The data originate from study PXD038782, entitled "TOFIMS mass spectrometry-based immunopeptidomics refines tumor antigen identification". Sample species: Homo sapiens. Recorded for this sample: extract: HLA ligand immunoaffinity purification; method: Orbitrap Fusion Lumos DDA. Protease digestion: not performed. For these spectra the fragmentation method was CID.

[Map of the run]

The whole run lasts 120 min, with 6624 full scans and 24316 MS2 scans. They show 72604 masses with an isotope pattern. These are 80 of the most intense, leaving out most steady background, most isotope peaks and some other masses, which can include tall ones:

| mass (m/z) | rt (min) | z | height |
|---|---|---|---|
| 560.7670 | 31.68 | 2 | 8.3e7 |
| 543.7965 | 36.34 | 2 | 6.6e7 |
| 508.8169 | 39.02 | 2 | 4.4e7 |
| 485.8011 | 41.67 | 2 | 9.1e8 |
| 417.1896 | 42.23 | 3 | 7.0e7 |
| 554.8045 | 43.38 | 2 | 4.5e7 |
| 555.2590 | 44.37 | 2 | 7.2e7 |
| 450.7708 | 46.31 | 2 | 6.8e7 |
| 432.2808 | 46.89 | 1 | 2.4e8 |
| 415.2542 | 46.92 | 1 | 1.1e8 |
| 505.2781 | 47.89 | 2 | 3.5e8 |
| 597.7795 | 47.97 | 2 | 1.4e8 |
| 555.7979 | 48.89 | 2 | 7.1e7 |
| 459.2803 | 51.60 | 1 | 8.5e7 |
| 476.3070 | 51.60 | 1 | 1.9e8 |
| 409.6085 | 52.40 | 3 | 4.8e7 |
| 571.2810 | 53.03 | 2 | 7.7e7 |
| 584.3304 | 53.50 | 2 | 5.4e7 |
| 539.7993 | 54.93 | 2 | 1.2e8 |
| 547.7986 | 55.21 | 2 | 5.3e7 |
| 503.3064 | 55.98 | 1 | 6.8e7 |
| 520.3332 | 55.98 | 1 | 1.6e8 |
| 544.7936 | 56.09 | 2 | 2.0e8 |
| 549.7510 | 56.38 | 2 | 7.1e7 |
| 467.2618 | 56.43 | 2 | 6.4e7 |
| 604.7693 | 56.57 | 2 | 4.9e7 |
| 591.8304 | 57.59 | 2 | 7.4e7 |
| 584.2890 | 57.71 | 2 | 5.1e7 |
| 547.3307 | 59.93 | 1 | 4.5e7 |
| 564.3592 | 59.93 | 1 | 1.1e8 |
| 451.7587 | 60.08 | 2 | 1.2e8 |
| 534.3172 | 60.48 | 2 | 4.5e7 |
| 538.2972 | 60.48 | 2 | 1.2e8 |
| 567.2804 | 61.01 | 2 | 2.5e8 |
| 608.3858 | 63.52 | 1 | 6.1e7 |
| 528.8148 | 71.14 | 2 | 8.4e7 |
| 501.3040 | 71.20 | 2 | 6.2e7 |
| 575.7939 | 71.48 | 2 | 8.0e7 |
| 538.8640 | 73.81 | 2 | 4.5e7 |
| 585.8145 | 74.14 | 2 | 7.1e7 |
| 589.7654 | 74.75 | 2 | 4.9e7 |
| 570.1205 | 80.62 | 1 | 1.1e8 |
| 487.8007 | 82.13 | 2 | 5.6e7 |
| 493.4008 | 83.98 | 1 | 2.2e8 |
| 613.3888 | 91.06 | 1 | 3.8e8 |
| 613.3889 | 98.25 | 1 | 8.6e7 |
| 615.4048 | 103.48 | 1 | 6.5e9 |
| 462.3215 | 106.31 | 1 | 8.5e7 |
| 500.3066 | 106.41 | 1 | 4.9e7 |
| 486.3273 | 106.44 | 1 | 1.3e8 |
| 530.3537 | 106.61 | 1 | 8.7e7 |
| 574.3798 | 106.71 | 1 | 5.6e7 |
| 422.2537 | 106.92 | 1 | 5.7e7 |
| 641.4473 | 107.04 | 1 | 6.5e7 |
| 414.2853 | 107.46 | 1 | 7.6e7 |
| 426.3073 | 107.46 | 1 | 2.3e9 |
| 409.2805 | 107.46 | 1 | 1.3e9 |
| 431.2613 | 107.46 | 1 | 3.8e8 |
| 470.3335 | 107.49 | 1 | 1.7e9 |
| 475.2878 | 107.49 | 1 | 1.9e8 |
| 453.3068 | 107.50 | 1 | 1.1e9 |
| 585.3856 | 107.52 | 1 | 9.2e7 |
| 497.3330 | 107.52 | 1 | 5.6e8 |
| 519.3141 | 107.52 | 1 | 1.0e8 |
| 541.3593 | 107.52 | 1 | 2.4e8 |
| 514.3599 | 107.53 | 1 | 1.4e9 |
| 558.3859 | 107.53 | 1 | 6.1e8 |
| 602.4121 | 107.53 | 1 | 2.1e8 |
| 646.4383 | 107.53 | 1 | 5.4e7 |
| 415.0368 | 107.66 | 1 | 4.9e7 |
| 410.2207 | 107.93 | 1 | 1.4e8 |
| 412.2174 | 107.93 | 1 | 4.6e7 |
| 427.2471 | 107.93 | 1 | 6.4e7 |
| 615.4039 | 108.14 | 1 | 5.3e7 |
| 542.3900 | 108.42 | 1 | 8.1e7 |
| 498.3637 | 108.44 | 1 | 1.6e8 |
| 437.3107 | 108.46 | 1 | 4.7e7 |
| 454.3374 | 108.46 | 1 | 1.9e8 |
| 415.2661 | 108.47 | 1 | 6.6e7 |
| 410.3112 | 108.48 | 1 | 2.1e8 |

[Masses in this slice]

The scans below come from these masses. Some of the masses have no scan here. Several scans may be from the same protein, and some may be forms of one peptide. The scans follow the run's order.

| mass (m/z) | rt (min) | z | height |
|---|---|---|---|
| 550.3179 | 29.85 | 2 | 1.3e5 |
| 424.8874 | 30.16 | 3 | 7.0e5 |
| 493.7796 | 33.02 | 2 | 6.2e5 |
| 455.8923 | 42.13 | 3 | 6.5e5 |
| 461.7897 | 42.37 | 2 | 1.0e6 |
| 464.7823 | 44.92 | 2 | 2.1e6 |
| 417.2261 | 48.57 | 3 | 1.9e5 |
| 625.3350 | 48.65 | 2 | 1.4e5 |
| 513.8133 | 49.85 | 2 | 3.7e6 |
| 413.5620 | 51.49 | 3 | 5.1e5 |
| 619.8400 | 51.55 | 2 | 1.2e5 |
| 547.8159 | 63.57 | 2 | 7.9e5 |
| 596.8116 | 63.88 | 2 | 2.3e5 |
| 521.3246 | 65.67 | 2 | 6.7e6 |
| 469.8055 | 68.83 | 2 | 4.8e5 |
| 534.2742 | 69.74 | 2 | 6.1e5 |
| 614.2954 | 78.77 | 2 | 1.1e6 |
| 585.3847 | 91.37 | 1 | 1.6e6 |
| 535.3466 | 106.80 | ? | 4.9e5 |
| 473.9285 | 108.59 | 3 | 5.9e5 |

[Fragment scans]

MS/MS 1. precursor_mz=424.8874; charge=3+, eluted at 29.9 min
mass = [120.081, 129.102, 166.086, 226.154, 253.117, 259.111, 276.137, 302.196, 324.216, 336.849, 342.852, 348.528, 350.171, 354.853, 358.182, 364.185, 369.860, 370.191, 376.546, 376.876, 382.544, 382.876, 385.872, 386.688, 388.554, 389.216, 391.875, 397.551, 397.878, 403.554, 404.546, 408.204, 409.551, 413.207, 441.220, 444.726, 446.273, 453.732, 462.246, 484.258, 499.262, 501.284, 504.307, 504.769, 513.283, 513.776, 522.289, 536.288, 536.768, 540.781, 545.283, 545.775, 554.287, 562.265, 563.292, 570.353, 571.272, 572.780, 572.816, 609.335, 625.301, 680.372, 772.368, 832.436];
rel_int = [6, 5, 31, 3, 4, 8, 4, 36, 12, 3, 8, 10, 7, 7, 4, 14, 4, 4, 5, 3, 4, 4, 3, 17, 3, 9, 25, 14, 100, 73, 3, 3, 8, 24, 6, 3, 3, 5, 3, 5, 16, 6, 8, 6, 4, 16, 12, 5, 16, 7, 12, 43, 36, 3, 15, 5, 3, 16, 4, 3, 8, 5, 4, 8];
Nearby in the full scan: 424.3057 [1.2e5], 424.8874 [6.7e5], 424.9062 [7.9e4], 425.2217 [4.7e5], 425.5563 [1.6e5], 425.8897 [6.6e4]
Assignments: 625.301: y5+, 772.368: y6+, 386.688: y6++, 499.262: y8++, 572.780: y9++, 276.137: b2+, 501.284: b4+, 540.781: y9-CH4SO++, 259.111: b2-NH3+, 484.258: b4-NH3+, 403.554: precursor-CH4SO+++, 120.081: imm(F)
Match: KM(+15.99)PKFKMPSY - strong, 90%
From: Protein AHNAK2 (AHNAK2, Q8IVF2)

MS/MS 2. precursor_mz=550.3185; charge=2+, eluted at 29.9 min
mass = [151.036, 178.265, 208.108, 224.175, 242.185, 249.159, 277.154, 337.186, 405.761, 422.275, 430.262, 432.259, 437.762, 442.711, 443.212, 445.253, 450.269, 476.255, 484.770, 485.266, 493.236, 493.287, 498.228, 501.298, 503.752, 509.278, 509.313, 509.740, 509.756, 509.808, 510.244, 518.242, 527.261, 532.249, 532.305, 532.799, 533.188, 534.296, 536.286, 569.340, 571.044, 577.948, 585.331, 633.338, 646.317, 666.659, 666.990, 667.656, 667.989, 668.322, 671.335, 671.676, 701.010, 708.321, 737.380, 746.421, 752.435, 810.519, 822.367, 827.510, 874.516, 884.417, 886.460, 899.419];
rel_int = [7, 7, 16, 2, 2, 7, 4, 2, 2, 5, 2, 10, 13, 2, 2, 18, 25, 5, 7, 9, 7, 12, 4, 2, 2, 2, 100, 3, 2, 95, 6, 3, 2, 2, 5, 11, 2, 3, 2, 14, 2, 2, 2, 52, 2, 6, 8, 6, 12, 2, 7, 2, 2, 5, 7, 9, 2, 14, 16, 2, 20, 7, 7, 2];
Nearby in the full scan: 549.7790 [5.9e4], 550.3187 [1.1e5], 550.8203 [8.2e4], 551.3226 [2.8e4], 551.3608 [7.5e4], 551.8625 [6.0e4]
Assignments: 536.286: y4+, 633.338: y5+, 746.421: y6+, 874.516: y7+, 437.762: y7++, 484.770: b8++, 569.340: y5-CH4SO+, 810.519: y7-CH4SO+, 405.761: y7-CH4SO++, 208.108: b2-H2O+, 337.186: b3-NH3+, 450.269: b4-NH3+, 476.255: b8-NH3++
Match: QPKLPM(+15.99)RTL - very strong, 99%
From: Eukaryotic translation initiation factor 4 gamma 3 (EIF4G3, O43432)

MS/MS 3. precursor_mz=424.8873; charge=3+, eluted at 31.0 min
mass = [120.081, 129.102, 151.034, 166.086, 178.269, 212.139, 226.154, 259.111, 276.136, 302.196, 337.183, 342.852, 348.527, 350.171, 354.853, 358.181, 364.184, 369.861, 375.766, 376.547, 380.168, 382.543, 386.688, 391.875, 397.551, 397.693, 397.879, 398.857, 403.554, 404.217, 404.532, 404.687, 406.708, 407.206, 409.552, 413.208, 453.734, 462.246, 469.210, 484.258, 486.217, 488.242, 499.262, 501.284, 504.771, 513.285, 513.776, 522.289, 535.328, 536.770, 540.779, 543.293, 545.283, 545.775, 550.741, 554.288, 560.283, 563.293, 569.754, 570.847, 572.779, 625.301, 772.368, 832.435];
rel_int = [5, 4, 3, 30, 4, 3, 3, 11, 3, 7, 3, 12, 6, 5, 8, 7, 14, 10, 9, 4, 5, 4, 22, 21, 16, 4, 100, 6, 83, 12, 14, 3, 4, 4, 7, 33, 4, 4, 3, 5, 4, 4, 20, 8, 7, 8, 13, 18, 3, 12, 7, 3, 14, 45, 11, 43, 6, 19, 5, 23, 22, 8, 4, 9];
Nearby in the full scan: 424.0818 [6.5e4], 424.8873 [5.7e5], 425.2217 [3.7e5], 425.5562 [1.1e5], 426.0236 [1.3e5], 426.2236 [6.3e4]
Same precursor as scan 1. Recurring here: scan 1's b2+, b4+, y5+, y6+, y6++, y8++ and y9++.
Assignments: 625.301: y5+, 772.368: y6+, 386.688: y6++, 499.262: y8++, 572.779: y9++, 276.136: b2+, 501.284: b4+, 540.779: y9-CH4SO++, 212.139: b2-CH4SO+, 259.111: b2-NH3+, 484.258: b4-NH3+, 403.554: precursor-CH4SO+++, 120.081: imm(F)
Match: KM(+15.99)PKFKMPSY - strong, 90%
From: Protein AHNAK2 (AHNAK2, Q8IVF2)

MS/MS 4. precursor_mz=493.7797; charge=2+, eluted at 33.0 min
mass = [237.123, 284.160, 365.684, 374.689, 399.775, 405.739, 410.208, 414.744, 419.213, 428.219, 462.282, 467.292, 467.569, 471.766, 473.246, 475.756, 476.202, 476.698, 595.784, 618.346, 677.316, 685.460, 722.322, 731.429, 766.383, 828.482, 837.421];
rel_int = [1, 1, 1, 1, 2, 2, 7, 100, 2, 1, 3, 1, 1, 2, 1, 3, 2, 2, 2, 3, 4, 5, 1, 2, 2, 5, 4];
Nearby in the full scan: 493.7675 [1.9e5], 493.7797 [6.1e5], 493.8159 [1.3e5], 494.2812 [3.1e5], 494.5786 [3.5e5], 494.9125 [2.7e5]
Assignments: 618.346: y5+, 731.429: y6+, 828.482: y7+, 414.744: y7++, 405.739: y7-H2O++
Match: GTPLETIQK - strong, 90%
From: NADH dehydrogenase [ubiquinone] 1 beta subcomplex subunit 3 (NDUFB3, O43676)

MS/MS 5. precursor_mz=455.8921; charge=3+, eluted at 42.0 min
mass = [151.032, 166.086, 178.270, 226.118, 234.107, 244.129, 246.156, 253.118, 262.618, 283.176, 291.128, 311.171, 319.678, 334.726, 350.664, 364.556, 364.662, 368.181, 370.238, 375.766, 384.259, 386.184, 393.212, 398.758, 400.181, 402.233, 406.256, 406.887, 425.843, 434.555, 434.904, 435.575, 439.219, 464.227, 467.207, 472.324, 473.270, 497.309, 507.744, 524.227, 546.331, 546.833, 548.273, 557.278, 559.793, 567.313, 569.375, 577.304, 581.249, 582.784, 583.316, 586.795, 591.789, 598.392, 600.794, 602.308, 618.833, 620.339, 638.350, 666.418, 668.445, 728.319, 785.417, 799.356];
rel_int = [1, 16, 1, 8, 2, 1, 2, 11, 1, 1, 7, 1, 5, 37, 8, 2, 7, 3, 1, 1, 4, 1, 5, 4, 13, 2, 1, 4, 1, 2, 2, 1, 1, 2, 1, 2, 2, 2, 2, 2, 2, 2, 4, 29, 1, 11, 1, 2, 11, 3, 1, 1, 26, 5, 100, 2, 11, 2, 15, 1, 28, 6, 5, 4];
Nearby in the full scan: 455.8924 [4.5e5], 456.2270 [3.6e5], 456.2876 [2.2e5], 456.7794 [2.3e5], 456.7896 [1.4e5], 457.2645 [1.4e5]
Assignments: 166.086: y1+, 253.118: y2+, 439.219: y4+, 567.313: y5+, 638.350: y6+, 319.678: y6++, 785.417: y7+, 393.212: y7++, 467.207: b3+, 234.107: b3++, 524.227: b4+, 262.618: b4++, 581.249: b5+, 291.128: b5++, 728.319: b6+, 364.662: b6++, 799.356: b7+, 400.181: b7++, 464.227: b8++, 507.744: b9++, 557.278: b10++, 600.794: b11++, 620.339: y6-H2O+, 548.273: b10-H2O++, 591.789: b11-H2O++, 402.233: int KSVS
Match: RYM(+15.99)GGFAKSVSF - very strong, 99%
From: NADH dehydrogenase [ubiquinone] 1 beta subcomplex subunit 3 (NDUFB3, O43676)
Likely co-fragmented peptide: GSVPVIIAR [z=2] - 244.129: b3+, 246.156: y2+, 472.324: y4+, 666.418: b7+, 668.445: y6+

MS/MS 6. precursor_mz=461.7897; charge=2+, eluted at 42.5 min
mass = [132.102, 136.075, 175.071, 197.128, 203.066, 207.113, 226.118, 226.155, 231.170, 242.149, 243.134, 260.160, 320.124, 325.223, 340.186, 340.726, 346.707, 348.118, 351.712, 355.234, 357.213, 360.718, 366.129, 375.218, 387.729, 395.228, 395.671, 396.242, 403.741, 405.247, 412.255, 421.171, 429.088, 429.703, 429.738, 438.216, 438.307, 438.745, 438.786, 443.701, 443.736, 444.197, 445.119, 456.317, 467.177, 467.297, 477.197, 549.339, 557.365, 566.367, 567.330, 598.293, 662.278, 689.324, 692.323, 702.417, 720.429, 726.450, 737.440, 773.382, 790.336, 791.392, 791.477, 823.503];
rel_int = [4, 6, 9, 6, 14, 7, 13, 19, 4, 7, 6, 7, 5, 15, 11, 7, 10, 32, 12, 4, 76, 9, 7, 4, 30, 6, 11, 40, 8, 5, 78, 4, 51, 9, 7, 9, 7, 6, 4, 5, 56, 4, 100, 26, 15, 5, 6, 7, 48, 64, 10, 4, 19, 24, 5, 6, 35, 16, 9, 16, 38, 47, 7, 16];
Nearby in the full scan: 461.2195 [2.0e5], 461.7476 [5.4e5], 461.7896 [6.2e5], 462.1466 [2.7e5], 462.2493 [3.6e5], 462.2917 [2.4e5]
Assignments: 132.102: y1+, 260.160: y2+, 357.213: y3+, 726.450: y6+, 823.503: y7+, 412.255: y7++, 197.128: b2+, 325.223: b3+, 438.307: b4+, 566.367: b5+, 791.477: b7+, 396.242: b7++, 242.149: y2-H2O+, 243.134: y2-NH3+, 340.186: y3-NH3+, 403.741: y7-NH3++, 549.339: b5-NH3+, 387.729: b7-NH3++, 467.297: int PKLQ
Match: VPKLQPQI - very strong, 99%
From: Eukaryotic translation initiation factor 4 gamma 2 (EIF4G2, P78344)
Likely co-fragmented peptide: DSYTPKVI [z=2] - 203.066: b2+, 231.170: y2+, 366.129: b3+, 456.317: y4+, 467.177: b4+, 557.365: y5+, 692.323: b6+, 720.429: y6+, 791.392: b7+

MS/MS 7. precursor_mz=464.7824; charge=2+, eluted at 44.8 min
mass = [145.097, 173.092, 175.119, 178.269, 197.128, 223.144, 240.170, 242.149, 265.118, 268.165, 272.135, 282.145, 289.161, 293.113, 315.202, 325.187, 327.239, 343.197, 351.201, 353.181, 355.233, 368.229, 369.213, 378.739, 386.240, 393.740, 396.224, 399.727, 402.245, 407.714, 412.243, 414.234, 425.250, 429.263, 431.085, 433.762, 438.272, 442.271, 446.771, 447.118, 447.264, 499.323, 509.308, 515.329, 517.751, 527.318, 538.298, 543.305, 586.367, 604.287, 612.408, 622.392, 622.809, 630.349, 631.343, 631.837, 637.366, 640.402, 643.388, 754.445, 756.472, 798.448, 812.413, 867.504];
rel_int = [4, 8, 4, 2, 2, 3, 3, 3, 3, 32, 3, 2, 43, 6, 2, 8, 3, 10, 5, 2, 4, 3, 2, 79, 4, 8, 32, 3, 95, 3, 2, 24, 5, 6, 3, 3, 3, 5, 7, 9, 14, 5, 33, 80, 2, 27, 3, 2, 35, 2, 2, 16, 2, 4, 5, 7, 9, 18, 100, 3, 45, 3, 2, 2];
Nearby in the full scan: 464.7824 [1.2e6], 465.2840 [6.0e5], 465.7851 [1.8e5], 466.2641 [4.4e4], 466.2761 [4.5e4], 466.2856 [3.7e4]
Assignments: 175.119: y1+, 289.161: y2+, 402.245: y3+, 515.329: y4+, 586.367: y5+, 643.388: y6+, 756.472: y7+, 378.739: y7++, 429.263: y8++, 173.092: b2+, 343.197: b4+, 414.234: b5+, 527.318: b6+, 640.402: b7+, 754.445: b8+, 272.135: y2-NH3+, 268.165: b3-H2O+, 325.187: b4-H2O+, 396.224: b5-H2O+, 509.308: b6-H2O+, 622.392: b7-H2O+, 145.097: a2+, 315.202: a4+, 386.240: a5+, 499.323: a6+, 612.408: a7+, 242.149: int LGA, 355.233: int LGAI
Match: ATLGAILNR - very strong, 99%
From: Hexokinase-1 (HK1, P19367)

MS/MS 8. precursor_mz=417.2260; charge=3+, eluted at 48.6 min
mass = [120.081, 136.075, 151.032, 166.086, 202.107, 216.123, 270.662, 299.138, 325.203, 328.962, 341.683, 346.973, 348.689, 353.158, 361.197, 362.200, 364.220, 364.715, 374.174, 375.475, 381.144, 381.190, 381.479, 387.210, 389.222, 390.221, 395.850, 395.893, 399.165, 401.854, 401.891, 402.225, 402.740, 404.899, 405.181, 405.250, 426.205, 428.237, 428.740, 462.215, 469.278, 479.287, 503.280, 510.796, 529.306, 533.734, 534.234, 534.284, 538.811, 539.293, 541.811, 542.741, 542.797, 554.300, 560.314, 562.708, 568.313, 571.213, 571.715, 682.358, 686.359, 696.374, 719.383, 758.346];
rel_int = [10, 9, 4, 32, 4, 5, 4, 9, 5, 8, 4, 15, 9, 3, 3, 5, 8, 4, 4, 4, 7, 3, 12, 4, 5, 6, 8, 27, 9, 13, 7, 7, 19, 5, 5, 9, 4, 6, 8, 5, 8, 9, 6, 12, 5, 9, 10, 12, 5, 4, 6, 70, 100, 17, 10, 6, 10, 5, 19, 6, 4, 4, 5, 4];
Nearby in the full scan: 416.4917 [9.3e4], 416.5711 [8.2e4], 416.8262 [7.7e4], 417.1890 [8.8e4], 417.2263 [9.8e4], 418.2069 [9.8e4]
Assignments: 166.086: y1+, 426.205: y3+, 554.300: y4+, 682.358: y5+, 341.683: y5++, 405.250: b3+, 568.313: b4+, 696.374: b5+, 348.689: b5++, 469.278: b7++, 542.797: b8++, 534.284: b8-NH3++, 395.893: precursor-CH4SO+++, 389.222: int KIM(+15.99), 120.081: imm(F), 136.075: imm(Y)
Match: KYLYQKIM(+15.99)F - very strong, 99%
From: Pescadillo homolog (PES1, O00541)

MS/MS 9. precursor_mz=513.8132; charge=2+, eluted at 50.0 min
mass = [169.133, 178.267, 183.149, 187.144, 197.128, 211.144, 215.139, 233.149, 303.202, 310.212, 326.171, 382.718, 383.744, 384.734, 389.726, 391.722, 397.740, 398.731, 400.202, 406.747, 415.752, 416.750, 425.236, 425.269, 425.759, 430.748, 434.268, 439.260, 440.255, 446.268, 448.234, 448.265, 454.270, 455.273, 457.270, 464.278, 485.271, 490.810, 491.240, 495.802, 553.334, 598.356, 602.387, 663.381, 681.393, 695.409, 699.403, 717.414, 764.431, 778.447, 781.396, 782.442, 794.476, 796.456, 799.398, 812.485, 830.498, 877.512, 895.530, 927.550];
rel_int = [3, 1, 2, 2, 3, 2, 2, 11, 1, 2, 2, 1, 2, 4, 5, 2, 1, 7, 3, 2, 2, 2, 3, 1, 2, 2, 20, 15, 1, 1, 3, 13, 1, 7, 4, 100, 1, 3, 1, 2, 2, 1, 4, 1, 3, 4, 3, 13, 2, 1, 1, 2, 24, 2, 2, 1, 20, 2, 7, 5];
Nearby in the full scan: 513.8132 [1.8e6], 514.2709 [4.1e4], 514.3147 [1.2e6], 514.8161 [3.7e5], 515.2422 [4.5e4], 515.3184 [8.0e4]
Assignments: 233.149: y2+, 602.387: y5+, 717.414: y6+, 830.498: y7+, 415.752: y7++, 927.550: y8+, 464.278: y8++, 197.128: b2+, 310.212: b3+, 425.236: b4+, 553.334: b5+, 681.393: b6+, 794.476: b7+, 397.740: b7++, 895.530: b8+, 448.265: b8++, 215.139: y2-H2O+, 457.270: y4-NH3+, 699.403: y6-H2O+, 812.485: y7-H2O+, 406.747: y7-H2O++, 455.273: y8-H2O++, 663.381: b6-H2O+, 877.512: b8-H2O+, 439.260: b8-H2O++, 169.133: a2+, 183.149: int PL-CO, 211.144: int PL, 326.171: int PLD, 485.271: int LDKQ, 695.409: int PLDKQI
Match: VPLDKQITI - very strong, 99%
From: Guanine nucleotide-binding protein-like 3 (GNL3, Q9BVP2)

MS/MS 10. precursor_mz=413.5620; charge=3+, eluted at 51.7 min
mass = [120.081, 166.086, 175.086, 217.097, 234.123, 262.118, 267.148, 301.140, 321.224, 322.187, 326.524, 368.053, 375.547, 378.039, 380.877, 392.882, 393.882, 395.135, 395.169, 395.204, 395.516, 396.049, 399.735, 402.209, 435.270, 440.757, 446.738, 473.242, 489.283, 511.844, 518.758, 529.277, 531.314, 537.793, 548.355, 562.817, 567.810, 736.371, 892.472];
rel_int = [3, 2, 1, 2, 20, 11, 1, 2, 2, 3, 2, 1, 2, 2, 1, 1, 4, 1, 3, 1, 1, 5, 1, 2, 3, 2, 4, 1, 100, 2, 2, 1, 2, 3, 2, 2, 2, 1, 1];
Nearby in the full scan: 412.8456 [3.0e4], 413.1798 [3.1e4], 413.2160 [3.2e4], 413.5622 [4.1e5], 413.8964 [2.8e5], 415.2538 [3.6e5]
Assignments: 166.086: y1+, 322.187: y2+, 435.270: y3+, 548.355: y4+, 440.757: y7++, 489.283: y8++, 326.524: y8+++, 562.817: y9++, 375.547: y9+++, 262.118: b2+, 234.123: a2+, 120.081: imm(F)
Match: NFPKGM(+15.99)LLRF - very strong, 99%
From: Eukaryotic translation initiation factor 4 gamma 2 (EIF4G2, P78344)

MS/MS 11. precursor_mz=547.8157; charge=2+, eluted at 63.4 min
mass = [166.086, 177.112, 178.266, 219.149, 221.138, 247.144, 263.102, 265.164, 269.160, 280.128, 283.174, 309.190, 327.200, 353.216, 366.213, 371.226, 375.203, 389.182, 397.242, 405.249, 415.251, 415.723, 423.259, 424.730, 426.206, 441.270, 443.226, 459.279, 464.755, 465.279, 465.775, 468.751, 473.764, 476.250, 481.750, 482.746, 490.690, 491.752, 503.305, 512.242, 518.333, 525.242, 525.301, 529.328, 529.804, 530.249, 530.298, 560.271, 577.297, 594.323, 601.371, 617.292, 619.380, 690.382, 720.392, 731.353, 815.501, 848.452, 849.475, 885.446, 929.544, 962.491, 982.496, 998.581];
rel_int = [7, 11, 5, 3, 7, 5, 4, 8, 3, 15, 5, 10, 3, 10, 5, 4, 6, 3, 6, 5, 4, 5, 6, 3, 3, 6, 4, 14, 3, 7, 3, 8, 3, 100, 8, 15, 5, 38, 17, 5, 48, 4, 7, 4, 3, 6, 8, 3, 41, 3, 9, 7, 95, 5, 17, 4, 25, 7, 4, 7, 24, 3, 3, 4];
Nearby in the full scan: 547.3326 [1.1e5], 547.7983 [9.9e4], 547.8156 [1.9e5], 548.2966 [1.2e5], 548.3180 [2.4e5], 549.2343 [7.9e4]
Assignments: 166.086: y1+, 280.128: y2+, 476.250: y4+, 577.297: y5+, 690.382: y6+, 405.249: b3+, 518.333: b4+, 619.380: b5+, 815.501: b7+, 929.544: b8+, 465.279: b8++, 263.102: y2-NH3+, 560.271: y5-NH3+, 601.371: b5-H2O+
Match: KYLLTPVNF - very strong, 99%
From: 5' exonuclease Apollo (DCLRE1B, Q9H816)

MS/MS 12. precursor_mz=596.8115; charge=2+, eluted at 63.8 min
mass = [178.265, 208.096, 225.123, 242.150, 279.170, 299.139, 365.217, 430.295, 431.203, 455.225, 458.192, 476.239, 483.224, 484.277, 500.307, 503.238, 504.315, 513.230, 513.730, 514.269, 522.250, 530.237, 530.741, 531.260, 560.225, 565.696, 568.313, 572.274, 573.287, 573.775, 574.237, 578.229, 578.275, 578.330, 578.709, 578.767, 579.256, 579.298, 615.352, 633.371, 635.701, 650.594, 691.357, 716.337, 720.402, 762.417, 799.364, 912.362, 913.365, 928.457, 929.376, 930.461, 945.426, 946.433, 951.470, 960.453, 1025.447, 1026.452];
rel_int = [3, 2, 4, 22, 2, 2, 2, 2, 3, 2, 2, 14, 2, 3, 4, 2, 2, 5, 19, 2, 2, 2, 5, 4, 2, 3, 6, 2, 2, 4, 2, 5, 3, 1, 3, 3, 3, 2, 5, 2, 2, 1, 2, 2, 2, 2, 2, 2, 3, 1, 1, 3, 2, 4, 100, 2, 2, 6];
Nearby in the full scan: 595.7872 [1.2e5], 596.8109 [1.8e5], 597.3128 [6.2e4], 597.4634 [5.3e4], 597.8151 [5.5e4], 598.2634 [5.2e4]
Assignments: 431.203: y3+, 578.275: y4+, 691.357: y5+, 951.470: y7+, 476.239: y7++, 242.150: b2+, 615.352: b5+, 762.417: b6+, 514.269: b8++, 225.123: b2-NH3+
Match: LQPYLFHQF - very strong, 99%
From: Receptor-type tyrosine-protein phosphatase-like N (PTPRN, Q16849)

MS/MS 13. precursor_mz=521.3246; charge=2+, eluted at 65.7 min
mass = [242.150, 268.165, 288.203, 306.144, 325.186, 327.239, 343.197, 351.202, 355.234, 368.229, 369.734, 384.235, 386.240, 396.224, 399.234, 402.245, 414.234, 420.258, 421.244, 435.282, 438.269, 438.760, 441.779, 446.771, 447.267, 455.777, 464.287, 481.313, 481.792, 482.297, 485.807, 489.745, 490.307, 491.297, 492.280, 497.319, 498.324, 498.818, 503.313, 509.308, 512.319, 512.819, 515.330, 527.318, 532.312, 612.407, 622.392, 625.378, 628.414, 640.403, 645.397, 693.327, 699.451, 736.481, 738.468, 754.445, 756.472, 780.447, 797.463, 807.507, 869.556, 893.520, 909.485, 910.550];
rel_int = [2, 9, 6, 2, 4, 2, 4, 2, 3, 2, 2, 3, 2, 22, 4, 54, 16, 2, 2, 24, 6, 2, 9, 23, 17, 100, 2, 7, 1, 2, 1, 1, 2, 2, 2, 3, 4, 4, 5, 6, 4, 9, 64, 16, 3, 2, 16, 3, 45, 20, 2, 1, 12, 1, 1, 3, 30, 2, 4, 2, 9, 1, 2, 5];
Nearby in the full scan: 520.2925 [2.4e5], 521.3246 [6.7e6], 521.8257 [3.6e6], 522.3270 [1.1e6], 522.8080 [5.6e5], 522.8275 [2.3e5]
Against scan 7, the neutral mass is about 113.08 Da heavier. The peaks in common include that scan's b4+, b5+, b6+, b7+ and b8+. Moved by the same mass: scan 7's y1+ to 288.203 (y2+ here), y2+ to 402.245 (y3+ here), y3+ to 515.330 (y4+ here), y4+ to 628.414 (y5+ here), y5+ to 699.451 (y6+ here).
Assignments: 288.203: y2+, 402.245: y3+, 515.330: y4+, 628.414: y5+, 699.451: y6+, 756.472: y7+, 869.556: y8+, 435.282: y8++, 485.807: y9++, 343.197: b4+, 414.234: b5+, 527.318: b6+, 640.403: b7+, 754.445: b8+, 910.550: b9+, 455.777: b9++, 384.235: y3-H2O+, 497.319: y4-H2O+, 268.165: b3-H2O+, 325.186: b4-H2O+, 396.224: b5-H2O+, 509.308: b6-H2O+, 622.392: b7-H2O+, 893.520: b9-NH3+, 446.771: b9-H2O++, 447.267: b9-NH3++, 386.240: a5+, 612.407: a7+, 512.319: precursor-H2O++, 242.150: int LGA, 355.234: int LGAI
Match: ATLGAILNRL - very strong, 99%
From: Hexokinase-1 (HK1, P19367)

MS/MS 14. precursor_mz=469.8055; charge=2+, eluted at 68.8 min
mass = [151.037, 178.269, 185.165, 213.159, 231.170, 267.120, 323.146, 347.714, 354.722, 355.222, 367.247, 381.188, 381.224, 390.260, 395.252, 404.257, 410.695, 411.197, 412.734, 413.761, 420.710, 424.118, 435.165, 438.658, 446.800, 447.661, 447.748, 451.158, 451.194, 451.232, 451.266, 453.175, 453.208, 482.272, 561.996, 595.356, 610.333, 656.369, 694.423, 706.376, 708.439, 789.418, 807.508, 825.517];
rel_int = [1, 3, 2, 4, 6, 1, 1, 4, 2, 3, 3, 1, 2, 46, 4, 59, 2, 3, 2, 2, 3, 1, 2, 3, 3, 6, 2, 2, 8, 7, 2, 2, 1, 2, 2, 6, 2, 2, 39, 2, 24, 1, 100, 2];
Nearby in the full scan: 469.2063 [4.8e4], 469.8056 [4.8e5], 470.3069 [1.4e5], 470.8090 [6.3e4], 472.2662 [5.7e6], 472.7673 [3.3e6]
Assignments: 231.170: y2+, 825.517: y7+, 367.247: b3+, 595.356: b5+, 708.439: b6+, 354.722: b6++, 807.508: b7+, 404.257: b7++, 213.159: y2-H2O+, 395.252: b7-H2O++, 482.272: int PRLD, 694.423: int PRLDLV
Match: IPRLDLVI - weak, 50%; else IPRLDIVI - weak, 50%
From: Proton-coupled amino acid transporter 1 (SLC36A1, Q7Z2H8) (or a close relative)

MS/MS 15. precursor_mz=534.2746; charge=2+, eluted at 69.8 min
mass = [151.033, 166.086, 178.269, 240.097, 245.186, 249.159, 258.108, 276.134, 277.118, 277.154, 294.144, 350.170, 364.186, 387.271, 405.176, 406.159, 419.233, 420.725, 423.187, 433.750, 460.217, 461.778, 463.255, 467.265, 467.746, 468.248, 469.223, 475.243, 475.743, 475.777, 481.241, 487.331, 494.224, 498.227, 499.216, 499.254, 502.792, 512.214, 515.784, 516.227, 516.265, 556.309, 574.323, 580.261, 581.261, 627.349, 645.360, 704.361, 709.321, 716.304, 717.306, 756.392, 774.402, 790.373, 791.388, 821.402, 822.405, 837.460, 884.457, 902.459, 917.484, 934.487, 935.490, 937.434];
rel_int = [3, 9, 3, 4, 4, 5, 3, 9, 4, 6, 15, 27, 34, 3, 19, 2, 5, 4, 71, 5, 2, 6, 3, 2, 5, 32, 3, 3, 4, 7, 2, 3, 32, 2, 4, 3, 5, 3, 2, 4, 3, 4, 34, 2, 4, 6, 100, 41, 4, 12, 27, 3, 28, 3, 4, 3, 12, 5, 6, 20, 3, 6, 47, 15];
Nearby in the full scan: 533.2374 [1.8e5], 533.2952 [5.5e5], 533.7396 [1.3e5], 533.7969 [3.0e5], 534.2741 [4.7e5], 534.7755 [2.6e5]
Assignments: 166.086: y1+, 294.144: y2+, 423.187: y3+, 494.224: y4+, 704.361: y6+, 791.388: y7+, 277.154: b2+, 364.186: b3+, 574.323: b5+, 645.360: b6+, 774.402: b7+, 902.459: b8+, 276.134: y2-H2O+, 277.118: y2-NH3+, 405.176: y3-H2O+, 406.159: y3-NH3+, 937.434: y8-NH3+, 556.309: b5-H2O+, 627.349: b6-H2O+, 756.392: b7-H2O+, 884.457: b8-H2O+, 249.159: a2+, 240.097: int EQ-H2O, 258.108: int EQ
Match: LYSPLAEQF - very strong, 99%
From: GATOR1 complex protein NPRL3 (NPRL3, Q12980)

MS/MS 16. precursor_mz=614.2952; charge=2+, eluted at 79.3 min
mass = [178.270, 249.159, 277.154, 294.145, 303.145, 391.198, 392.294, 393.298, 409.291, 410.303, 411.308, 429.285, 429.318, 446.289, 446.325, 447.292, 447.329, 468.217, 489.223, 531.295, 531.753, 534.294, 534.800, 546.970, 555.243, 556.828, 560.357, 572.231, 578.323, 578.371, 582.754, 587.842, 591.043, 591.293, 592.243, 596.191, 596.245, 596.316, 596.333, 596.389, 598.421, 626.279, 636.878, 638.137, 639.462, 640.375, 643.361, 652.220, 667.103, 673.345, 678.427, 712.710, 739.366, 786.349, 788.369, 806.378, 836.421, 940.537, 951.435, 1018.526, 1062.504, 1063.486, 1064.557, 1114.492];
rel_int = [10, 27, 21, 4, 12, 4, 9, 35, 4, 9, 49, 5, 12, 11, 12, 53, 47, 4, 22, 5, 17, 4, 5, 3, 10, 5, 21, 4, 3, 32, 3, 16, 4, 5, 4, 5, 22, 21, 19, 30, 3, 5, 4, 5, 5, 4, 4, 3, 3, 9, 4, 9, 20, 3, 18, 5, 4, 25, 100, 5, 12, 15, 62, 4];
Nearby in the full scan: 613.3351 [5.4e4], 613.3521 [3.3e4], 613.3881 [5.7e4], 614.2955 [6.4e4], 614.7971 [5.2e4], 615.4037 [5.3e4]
Assignments: 303.145: y2+, 489.223: y3+, 673.345: y5+, 788.369: y6+, 951.435: y7+, 1114.492: y8+, 277.154: b2+, 555.243: b4+, 626.279: b5+, 739.366: b6+, 1062.504: b8+, 531.753: b8++, 249.159: a2+
Match: LYYDAIWHF - very strong, 99%
From: Aquaporin-3 (AQP3, Q92482)

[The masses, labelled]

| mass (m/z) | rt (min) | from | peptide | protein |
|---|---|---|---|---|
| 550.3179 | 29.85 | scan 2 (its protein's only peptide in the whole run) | QPKLPM(+15.99)RTL | EIF4G3 (rests on one peptide) |
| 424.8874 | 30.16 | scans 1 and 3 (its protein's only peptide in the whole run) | KM(+15.99)PKFKMPSY | AHNAK2 (rests on one peptide) |
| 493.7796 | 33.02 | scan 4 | GTPLETIQK | NDUFB3 |
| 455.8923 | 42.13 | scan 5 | RYM(+15.99)GGFAKSVSF | NDUFB3 |
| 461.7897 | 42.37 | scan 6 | VPKLQPQI | EIF4G2 |
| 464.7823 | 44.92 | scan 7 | ATLGAILNR | HK1 |
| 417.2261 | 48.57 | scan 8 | KYLYQKIM(+15.99)F | PES1 |
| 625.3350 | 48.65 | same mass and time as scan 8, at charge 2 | KYLYQKIM(+15.99)F | PES1 |
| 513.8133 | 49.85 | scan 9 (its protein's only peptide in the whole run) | VPLDKQITI | GNL3 (rests on one peptide) |
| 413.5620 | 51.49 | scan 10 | NFPKGM(+15.99)LLRF | EIF4G2 |
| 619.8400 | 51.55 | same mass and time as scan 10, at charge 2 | NFPKGM(+15.99)LLRF | EIF4G2 |
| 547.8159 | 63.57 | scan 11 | KYLLTPVNF | DCLRE1B |
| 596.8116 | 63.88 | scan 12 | LQPYLFHQF | PTPRN |
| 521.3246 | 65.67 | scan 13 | ATLGAILNRL | HK1 |
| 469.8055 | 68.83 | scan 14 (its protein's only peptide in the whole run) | IPRLDLVI (I or L uncertain) | SLC36A1 (or a close relative) (rests on one peptide) |
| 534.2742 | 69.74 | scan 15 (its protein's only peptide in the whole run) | LYSPLAEQF | NPRL3 (rests on one peptide) |
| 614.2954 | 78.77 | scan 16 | LYYDAIWHF | AQP3 |
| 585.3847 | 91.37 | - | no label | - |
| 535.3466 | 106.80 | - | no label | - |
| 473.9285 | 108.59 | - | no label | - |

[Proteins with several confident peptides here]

- Scans 4 and 5: 2 peptides of NADH dehydrogenase [ubiquinone] 1 beta subcomplex subunit 3 (NDUFB3, O43676). These scans cover residues 26-34 and 52-63 of its 98 residues.
- Scans 6 and 10: 2 peptides of Eukaryotic translation initiation factor 4 gamma 2 (EIF4G2, P78344). These scans cover residues 487-494 and 842-851 of its 907 residues.
- Scans 7 and 13: 2 peptides of Hexokinase-1 (HK1, P19367). These scans cover residues 388-397 of its 917 residues.